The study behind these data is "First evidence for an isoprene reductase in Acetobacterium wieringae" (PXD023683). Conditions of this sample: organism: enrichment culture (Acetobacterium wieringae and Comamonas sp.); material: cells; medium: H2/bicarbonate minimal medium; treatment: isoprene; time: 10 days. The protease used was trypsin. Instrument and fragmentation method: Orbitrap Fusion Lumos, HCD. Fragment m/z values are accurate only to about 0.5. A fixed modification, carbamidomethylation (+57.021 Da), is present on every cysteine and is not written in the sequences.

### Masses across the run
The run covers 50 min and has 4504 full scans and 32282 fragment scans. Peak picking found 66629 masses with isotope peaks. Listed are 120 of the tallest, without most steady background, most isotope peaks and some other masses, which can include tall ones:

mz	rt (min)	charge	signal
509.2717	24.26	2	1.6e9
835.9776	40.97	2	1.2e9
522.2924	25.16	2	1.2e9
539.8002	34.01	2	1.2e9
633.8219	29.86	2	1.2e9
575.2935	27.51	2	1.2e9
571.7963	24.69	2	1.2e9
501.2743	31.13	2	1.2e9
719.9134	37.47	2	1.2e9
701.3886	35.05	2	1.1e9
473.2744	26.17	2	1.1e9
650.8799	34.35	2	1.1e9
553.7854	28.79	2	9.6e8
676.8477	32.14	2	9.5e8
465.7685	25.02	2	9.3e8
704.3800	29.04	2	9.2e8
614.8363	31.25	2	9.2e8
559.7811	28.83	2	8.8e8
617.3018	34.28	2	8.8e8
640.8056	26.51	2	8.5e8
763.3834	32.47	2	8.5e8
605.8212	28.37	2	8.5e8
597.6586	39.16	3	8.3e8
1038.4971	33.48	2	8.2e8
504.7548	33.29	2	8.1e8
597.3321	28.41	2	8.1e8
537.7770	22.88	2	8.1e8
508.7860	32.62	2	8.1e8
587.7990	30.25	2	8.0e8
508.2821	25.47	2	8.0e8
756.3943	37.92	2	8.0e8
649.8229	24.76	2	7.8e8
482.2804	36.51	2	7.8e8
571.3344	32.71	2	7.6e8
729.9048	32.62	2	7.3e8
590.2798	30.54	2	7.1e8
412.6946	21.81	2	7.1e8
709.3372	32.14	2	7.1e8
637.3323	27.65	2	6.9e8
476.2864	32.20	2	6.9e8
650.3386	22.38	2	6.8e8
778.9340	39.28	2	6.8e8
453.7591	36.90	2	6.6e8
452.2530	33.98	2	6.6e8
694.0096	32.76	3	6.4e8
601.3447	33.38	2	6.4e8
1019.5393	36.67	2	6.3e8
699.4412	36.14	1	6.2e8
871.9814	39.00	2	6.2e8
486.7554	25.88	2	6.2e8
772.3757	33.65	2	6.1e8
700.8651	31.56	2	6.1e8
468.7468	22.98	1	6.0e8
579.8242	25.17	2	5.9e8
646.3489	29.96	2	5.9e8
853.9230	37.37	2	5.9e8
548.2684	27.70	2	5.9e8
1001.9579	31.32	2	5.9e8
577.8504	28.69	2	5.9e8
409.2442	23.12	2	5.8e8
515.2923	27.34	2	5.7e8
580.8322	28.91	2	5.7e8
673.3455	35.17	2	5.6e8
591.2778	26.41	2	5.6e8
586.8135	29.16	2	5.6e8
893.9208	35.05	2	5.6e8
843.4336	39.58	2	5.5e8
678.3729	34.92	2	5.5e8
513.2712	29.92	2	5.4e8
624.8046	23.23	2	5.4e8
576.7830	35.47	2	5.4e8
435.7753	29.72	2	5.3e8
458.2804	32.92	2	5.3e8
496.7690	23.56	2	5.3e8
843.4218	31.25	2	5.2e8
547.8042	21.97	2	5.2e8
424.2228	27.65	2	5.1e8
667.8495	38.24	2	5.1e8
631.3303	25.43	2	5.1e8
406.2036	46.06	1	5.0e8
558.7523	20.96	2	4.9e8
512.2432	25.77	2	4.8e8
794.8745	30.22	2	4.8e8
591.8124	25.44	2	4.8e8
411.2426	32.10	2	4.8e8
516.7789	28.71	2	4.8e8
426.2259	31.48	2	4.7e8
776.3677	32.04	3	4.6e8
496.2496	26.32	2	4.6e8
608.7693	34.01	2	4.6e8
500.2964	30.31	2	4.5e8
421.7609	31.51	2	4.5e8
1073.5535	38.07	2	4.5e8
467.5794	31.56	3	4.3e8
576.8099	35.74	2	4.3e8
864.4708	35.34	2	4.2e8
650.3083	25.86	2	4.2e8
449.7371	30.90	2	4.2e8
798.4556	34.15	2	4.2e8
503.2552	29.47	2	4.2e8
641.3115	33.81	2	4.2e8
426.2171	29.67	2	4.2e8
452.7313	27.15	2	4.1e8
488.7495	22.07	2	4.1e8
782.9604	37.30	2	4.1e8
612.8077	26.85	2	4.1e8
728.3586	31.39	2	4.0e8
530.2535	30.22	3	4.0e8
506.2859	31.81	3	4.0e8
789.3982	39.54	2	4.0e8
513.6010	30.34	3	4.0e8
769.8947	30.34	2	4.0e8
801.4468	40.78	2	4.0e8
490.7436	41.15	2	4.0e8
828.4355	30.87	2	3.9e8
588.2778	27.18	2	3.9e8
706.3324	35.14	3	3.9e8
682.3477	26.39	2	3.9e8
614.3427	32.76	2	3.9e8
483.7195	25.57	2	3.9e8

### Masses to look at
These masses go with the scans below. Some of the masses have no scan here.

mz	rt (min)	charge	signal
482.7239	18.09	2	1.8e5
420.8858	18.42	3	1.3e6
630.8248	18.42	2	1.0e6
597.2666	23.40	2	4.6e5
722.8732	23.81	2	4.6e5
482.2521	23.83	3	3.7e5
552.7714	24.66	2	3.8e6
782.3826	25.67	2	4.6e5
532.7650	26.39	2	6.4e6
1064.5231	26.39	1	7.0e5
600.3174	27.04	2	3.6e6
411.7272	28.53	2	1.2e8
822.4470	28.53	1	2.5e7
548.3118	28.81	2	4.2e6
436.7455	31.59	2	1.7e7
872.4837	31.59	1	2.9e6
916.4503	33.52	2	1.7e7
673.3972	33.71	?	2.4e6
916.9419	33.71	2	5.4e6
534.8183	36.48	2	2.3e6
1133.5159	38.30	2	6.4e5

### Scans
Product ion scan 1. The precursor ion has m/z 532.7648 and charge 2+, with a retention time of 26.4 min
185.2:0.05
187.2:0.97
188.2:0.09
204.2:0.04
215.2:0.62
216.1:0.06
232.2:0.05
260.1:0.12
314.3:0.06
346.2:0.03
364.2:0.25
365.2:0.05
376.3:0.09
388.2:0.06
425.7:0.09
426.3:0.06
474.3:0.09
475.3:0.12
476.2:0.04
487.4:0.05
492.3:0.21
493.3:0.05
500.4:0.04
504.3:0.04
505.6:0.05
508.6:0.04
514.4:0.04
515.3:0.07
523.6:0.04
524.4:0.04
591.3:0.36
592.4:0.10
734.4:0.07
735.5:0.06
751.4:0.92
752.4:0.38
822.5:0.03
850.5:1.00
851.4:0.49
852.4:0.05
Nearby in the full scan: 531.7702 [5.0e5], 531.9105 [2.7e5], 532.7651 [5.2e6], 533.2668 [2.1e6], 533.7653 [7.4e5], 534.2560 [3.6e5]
Peak labels: 204.2: y2, 364.2: y3, 492.3: y4, 591.3: y5, 751.4: y6, 376.3: y6(2+), 850.5: y7, 425.7: y7(2+), 215.2: b2, 314.3: b3, 474.3: b4, 346.2: y3-H2O, 475.3: y4-NH3, 734.4: y6-NH3, 187.2: a2, 365.2: y3 isotope, 476.2: y4-NH3 isotope, 493.3: y4 isotope, 592.4: y5 isotope, 752.4: y6 isotope, 851.4: y7 isotope
Peptide candidates:
- TLVCVQCGK	99%

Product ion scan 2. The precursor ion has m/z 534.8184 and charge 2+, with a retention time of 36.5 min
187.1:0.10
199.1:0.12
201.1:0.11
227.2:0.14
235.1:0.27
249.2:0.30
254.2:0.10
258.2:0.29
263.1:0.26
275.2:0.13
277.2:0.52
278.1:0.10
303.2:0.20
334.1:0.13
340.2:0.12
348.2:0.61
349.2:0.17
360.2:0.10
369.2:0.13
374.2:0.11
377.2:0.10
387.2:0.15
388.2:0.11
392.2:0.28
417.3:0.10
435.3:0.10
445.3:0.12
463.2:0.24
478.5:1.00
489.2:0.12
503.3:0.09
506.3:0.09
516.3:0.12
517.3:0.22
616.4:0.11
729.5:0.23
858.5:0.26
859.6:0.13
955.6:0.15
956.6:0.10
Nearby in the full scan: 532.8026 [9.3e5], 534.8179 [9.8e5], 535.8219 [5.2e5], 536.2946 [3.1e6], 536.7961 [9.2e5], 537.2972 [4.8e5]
Peak labels: 275.2: y2, 388.2: y3, 503.3: y4, 616.4: y5, 729.5: y6, 858.5: y7, 955.6: y8, 478.5: y8(2+), 340.2: b3, 258.2: y2-NH3, 435.3: b4-H2O, 859.6: y7 isotope, 956.6: y8 isotope
Peptide candidates:
- LPELLDLQK	99%

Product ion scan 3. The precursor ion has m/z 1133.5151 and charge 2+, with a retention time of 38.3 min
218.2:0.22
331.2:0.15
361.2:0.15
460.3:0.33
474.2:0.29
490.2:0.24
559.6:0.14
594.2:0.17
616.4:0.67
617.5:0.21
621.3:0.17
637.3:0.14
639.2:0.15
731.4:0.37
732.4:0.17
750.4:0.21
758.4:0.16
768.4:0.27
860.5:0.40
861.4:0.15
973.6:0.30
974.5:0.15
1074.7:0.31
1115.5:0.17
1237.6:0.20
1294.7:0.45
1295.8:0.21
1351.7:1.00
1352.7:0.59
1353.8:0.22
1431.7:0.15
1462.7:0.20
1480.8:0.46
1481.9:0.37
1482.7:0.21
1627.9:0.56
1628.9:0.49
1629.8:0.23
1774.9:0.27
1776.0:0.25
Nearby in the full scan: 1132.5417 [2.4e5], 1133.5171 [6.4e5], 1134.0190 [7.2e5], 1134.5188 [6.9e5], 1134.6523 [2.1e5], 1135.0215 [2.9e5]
Peak labels: 218.2: y2, 331.2: y3, 460.3: y4, 616.4: y6, 731.4: y7, 860.5: y8, 973.6: y9, 1074.7: y10, 1237.6: y11, 1294.7: y12, 1351.7: y13, 1480.8: y14, 1627.9: y15, 1774.9: y16, 639.2: b6, 1462.7: y14-H2O, 474.2: b5-H2O, 621.3: b6-H2O, 768.4: b7-H2O, 758.4: a7, 617.5: y6 isotope, 732.4: y7 isotope, 861.4: y8 isotope, 974.5: y9 isotope, 1295.8: y12 isotope, 1352.7: y13 isotope, 1481.9: y14 isotope, 1628.9: y15 isotope, 1776.0: y16 isotope
Peptide candidates:
- MSGSEFFEGGYTLEDGVEIAK	99%

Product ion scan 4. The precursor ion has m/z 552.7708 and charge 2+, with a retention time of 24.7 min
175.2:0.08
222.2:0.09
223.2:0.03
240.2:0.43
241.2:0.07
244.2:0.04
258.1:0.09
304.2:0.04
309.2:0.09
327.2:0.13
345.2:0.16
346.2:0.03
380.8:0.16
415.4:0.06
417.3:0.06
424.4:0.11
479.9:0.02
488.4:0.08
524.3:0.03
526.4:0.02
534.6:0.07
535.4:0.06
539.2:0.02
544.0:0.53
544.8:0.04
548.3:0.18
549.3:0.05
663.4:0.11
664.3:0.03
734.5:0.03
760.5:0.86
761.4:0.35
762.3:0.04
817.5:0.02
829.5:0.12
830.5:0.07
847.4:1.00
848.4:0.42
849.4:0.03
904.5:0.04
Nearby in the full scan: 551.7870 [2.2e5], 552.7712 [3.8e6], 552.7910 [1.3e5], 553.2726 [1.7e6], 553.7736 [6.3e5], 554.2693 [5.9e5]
Peak labels: 175.2: y1, 304.2: y2, 417.3: y3, 548.3: y4, 663.4: y5, 760.5: y6, 380.8: y6(2+), 847.4: y7, 488.4: y8(2+), 258.1: b2, 345.2: b3, 829.5: y7-H2O, 240.2: b2-H2O, 327.2: b3-H2O, 539.2: b5-H2O, 424.4: y7(2+) or b4-H2O, 544.0: precursor-H2O(2+), 549.3: y4 isotope, 664.3: y5 isotope, 761.4: y6 isotope, 848.4: y7 isotope
Peptide candidates:
- EKSPDMLER	99%

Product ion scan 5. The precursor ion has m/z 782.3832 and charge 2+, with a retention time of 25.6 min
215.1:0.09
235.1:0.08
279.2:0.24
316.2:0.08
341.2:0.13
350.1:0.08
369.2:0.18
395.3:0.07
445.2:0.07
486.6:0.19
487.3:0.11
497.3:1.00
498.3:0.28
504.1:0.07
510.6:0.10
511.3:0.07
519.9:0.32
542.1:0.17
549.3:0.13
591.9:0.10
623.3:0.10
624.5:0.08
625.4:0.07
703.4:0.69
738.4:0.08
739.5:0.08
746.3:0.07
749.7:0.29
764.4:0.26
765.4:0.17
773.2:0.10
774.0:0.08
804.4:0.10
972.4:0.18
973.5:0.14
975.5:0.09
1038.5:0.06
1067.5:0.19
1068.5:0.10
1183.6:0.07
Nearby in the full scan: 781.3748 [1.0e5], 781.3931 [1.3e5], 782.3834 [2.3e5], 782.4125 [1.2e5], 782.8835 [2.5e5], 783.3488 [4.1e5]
Peak labels: none made
Peptide candidates: no confident match

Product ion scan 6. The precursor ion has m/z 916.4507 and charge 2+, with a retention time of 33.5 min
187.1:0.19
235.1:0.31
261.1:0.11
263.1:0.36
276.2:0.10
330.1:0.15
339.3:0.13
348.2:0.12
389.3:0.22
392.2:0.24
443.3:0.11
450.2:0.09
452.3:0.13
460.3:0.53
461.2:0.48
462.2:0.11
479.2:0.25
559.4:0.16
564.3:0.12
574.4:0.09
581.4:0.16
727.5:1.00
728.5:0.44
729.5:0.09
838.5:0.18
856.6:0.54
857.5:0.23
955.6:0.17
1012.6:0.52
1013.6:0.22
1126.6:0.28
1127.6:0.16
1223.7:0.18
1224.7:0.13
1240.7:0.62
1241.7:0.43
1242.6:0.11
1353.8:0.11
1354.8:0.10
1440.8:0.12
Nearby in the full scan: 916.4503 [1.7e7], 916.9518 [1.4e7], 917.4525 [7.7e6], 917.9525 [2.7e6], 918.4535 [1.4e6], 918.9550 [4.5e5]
Peak labels: 276.2: y2, 389.3: y3, 460.3: y4, 559.4: y5, 727.5: y7, 856.6: y8, 955.6: y9, 1012.6: y10, 1126.6: y11, 1240.7: y12, 1353.8: y13, 1440.8: y14, 263.1: b2, 392.2: b3, 479.2: b4, 443.3: y4-NH3, 838.5: y8-H2O, 1223.7: y12-NH3, 574.4: b5-H2O, 235.1: a2, 564.3: a5, 728.5: y7 isotope, 857.5: y8 isotope, 1013.6: y10 isotope, 1127.6: y11 isotope, 1224.7: y12-NH3 isotope, 1241.7: y12 isotope, 1354.8: y13 isotope
Peptide candidates:
- MMESINNGVEPAVALEK	99%

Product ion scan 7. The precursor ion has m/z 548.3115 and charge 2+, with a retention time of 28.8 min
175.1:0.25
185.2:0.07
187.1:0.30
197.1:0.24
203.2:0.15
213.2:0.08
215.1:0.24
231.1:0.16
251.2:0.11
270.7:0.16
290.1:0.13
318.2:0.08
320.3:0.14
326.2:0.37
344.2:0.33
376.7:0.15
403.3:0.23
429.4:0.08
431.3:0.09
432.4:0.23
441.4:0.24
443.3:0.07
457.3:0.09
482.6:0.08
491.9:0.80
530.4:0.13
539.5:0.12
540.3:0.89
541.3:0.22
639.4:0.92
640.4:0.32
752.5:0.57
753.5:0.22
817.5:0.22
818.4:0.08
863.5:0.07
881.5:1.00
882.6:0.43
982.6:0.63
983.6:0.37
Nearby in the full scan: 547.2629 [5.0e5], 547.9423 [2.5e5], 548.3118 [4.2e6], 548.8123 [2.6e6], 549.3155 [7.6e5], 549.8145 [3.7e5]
Peak labels: 175.1: y1, 290.1: y2, 403.3: y3, 540.3: y4, 270.7: y4(2+), 639.4: y5, 320.3: y5(2+), 752.5: y6, 376.7: y6(2+), 881.5: y7, 441.4: y7(2+), 982.6: y8, 491.9: y8(2+), 215.1: b2, 344.2: b3, 457.3: b4, 863.5: y7-H2O, 432.4: y7-H2O(2+), 197.1: b2-H2O, 326.2: b3-H2O, 187.1: a2, 539.5: precursor-H2O(2+), 541.3: y4 isotope, 640.4: y5 isotope, 753.5: y6 isotope, 882.6: y7 isotope, 983.6: y8 isotope
Peptide candidates:
- ITEIVHIDR	99%

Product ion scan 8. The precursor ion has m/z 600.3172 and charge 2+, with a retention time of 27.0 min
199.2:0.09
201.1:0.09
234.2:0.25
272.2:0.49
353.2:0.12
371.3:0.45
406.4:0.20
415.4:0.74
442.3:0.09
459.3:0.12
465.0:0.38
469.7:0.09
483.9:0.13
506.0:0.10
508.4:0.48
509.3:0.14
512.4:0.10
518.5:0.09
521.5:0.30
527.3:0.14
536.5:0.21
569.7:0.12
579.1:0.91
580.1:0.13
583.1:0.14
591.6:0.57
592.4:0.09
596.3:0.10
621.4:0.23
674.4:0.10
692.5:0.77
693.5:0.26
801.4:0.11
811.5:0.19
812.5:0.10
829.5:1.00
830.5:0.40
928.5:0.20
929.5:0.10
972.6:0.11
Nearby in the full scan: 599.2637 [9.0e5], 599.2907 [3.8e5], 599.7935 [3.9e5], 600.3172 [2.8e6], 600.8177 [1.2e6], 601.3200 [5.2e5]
Peak labels: 234.2: y2, 621.4: y5, 692.5: y6, 829.5: y7, 928.5: y8, 465.0: y8(2+), 521.5: y9(2+), 272.2: b2, 483.9: b8(2+), 527.3: b9(2+), 353.2: b3-H2O, 371.3: y3 or b3, 406.4: y7-H2O(2+) or b7-H2O(2+), 415.4: y7(2+) or b7(2+), 508.4: y4 or b4, 674.4: b6-H2O or y6-H2O, 811.5: b7-H2O or y7-H2O, 591.6: precursor-H2O(2+), 693.5: y6 isotope, 830.5: y7 isotope, 929.5: y8 isotope
Peptide candidates:
- (carb)-DIVHALHHSK	70%
- something else	30%

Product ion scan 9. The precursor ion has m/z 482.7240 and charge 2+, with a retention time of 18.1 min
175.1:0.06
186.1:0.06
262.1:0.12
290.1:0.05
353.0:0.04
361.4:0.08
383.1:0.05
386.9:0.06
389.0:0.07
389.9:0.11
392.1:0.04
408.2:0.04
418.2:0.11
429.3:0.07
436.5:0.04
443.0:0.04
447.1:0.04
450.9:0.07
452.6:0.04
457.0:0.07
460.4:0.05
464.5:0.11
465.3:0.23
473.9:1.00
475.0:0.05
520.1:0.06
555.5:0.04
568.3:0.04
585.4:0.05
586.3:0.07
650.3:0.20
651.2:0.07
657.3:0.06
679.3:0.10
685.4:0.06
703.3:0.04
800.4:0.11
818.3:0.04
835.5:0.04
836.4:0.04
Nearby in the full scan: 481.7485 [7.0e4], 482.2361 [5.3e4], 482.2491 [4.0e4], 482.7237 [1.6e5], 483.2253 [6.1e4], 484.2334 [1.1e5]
Peak labels: 262.1: y2, 361.4: y3, 650.3: y5, 389.9: y6(2+), 835.5: y7, 418.2: y7(2+), 703.3: b6, 586.3: b5-H2O, 685.4: b6-H2O, 800.4: b7-H2O, 473.9: precursor-H2O(2+), 651.2: y5 isotope
Peptide candidates:
- EGKCEVDK	99%

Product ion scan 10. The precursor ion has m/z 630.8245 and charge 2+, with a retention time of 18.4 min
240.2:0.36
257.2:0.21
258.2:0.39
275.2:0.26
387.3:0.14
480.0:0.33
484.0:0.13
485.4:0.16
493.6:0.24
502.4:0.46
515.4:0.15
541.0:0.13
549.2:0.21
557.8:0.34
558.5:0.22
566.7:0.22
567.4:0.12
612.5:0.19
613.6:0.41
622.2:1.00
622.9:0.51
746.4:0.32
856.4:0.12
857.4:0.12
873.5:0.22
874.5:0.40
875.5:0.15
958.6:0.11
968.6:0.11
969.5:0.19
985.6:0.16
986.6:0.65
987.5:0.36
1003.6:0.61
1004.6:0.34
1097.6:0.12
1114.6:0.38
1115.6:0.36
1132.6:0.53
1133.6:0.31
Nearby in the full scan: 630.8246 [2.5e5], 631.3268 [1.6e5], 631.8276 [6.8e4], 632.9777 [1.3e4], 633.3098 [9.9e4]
Peak labels: 275.2: y2, 502.4: y4, 746.4: y6, 874.5: y7, 1003.6: y8, 1132.6: y9, 566.7: y9(2+), 258.2: b2, 387.3: b3, 515.4: b4, 873.5: b7, 986.6: b8, 1114.6: b9, 257.2: y2-H2O, 485.4: y4-NH3, 985.6: y8-H2O, 240.2: b2-H2O, 856.4: b7-NH3, 968.6: b8-H2O, 969.5: b8-NH3, 1097.6: b9-NH3, 958.6: a8, 557.8: b9(2+) or y9-H2O(2+), 622.2: precursor-H2O(2+), 875.5: y7 isotope, 987.5: b8 isotope, 1004.6: y8 isotope, 1133.6: y9 isotope
Peptide candidates:
- KEEKDENIQK	99%

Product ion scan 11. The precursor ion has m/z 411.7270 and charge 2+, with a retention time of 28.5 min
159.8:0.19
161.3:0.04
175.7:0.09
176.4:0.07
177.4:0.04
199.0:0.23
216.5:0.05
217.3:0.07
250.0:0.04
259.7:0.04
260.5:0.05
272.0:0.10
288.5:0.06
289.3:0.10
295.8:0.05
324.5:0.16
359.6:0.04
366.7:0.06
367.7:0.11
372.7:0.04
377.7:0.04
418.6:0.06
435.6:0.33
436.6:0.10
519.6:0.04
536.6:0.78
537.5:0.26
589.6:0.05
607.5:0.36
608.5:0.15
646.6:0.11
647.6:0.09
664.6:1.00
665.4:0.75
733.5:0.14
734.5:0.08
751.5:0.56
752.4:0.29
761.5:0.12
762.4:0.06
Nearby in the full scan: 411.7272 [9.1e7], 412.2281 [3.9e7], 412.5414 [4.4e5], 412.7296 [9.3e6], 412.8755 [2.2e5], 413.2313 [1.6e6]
Peak labels: 288.5: y2, 435.6: y3, 536.6: y4, 607.5: y5, 664.6: y6, 751.5: y7, 216.5: b3, 418.6: y3-NH3, 519.6: y4-NH3, 589.6: y5-H2O, 646.6: y6-H2O, 733.5: y7-H2O, 436.6: y3 isotope, 537.5: y4 isotope, 608.5: y5 isotope, 734.5: y7-H2O isotope, 752.4: y7 isotope
Peptide candidates:
- ASGATFLR	99%

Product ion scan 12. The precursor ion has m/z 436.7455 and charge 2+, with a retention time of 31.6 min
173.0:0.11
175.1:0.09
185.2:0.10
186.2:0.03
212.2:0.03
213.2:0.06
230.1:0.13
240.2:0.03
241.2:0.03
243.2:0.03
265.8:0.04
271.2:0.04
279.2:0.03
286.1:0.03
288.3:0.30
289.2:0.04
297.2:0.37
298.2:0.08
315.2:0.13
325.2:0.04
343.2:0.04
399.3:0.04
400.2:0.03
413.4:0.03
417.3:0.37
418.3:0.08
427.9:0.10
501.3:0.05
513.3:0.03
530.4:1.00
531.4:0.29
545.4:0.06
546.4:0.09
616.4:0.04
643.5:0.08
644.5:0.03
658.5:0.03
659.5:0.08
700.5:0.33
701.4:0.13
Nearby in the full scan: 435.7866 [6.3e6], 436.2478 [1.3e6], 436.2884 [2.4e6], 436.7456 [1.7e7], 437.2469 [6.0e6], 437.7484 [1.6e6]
Peak labels: 175.1: y1, 288.3: y2, 417.3: y3, 530.4: y4, 265.8: y4(2+), 643.5: y5, 700.5: y6, 173.0: b2, 230.1: b3, 343.2: b4, 271.2: y2-NH3, 513.3: y4-NH3, 212.2: b3-H2O, 325.2: b4-H2O, 315.2: a4, 427.9: precursor-H2O(2+), 418.3: y3 isotope, 531.4: y4 isotope, 644.5: y5 isotope, 701.4: y6 isotope
Peptide candidates:
- GDGLIEIR	99%

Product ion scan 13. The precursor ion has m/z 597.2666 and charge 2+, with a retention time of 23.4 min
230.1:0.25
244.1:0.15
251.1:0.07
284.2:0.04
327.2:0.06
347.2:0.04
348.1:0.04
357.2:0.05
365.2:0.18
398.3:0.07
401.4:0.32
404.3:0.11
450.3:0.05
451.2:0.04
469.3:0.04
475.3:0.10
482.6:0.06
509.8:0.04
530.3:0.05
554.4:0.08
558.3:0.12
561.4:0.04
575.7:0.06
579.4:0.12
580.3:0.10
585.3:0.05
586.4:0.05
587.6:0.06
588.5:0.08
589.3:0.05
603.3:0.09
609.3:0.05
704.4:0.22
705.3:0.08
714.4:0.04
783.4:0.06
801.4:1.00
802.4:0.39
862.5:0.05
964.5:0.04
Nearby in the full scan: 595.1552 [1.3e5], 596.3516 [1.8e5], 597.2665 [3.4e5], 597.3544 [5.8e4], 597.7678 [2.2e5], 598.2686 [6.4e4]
Peak labels: 244.1: y2, 404.3: y3, 475.3: y4, 603.3: y5, 704.4: y6, 801.4: y7, 401.4: y7(2+), 964.5: y8, 230.1: b3, 585.3: y5-H2O, 783.4: y7-H2O, 365.2: a4, 588.5: precursor-H2O(2+), 705.3: y6 isotope, 802.4: y7 isotope
Peptide candidates:
- GGDYPTQACPK	99%

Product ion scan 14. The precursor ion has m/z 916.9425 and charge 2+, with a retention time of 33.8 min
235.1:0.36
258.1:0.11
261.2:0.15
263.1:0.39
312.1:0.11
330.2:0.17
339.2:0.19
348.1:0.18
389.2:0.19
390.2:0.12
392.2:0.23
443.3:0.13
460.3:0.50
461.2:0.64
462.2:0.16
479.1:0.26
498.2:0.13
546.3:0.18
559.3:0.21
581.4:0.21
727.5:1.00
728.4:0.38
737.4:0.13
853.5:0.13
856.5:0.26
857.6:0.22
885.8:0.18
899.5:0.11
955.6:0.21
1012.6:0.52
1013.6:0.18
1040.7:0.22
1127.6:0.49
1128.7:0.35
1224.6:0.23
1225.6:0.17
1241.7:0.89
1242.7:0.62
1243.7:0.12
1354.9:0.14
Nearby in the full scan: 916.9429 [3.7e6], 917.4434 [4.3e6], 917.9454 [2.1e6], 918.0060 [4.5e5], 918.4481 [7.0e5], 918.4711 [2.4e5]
Relative to scan 6, the neutral mass is about 0.98 Da heavier. The peaks in common include scan 6's b4, y3, y4, y5, y7, y8, y9 and y10.
Peak labels: 389.2: y3, 460.3: y4, 559.3: y5, 727.5: y7, 856.5: y8, 955.6: y9, 1012.6: y10, 1127.6: y11, 1241.7: y12, 1354.9: y13, 263.1: b2, 392.2: b3, 479.1: b4, 258.1: y2-H2O, 443.3: y4-NH3, 1224.6: y12-NH3, 461.2: b4-H2O, 235.1: a2, 462.2: b4-H2O isotope, 728.4: y7 isotope, 1013.6: y10 isotope, 1128.7: y11 isotope, 1225.6: y12-NH3 isotope, 1242.7: y12 isotope
Peptide candidates:
- MMESINN(deam)GVEPAVALEK	95%

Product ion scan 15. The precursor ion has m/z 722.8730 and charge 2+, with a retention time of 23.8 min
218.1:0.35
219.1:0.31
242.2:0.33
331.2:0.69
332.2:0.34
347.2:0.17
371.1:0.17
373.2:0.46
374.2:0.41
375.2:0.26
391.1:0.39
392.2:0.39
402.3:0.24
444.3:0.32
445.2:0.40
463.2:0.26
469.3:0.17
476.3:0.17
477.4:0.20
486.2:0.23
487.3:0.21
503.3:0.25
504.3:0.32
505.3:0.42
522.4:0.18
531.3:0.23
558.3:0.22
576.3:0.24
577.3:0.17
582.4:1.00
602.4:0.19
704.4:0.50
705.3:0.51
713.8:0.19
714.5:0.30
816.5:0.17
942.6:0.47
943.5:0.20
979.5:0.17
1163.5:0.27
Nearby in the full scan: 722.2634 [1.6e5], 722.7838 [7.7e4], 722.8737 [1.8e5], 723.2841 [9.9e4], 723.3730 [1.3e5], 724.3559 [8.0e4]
Peak labels: 444.3: y4, 531.3: y5, 602.4: y6, 942.6: y9, 522.4: y10(2+), 402.3: b4, 503.3: b5, 486.2: b5-NH3, 713.8: precursor-H2O(2+), 943.5: y9 isotope
Peptide candidates:
- TNADTPKDASVAVR	90%

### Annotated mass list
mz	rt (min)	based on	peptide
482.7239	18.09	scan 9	EGKCEVDK
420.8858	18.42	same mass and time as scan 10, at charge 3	KEEKDENIQK
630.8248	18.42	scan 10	KEEKDENIQK
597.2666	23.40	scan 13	GGDYPTQACPK
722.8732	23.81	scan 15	TNADTPKDASVAVR
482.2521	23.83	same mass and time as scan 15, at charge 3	TNADTPKDASVAVR
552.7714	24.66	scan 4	EKSPDMLER
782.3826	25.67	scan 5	unassigned
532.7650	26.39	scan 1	TLVCVQCGK
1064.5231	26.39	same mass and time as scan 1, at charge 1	TLVCVQCGK
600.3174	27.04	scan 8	(carb)-DIVHALHHSK (uncertain)
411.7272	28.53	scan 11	ASGATFLR
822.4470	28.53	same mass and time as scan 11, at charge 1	ASGATFLR
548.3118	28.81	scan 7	ITEIVHIDR
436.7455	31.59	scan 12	GDGLIEIR
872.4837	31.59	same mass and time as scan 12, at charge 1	GDGLIEIR
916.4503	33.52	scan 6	MMESINNGVEPAVALEK
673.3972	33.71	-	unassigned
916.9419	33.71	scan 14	MMESINN(deam)GVEPAVALEK
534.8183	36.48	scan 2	LPELLDLQK
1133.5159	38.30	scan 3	MSGSEFFEGGYTLEDGVEIAK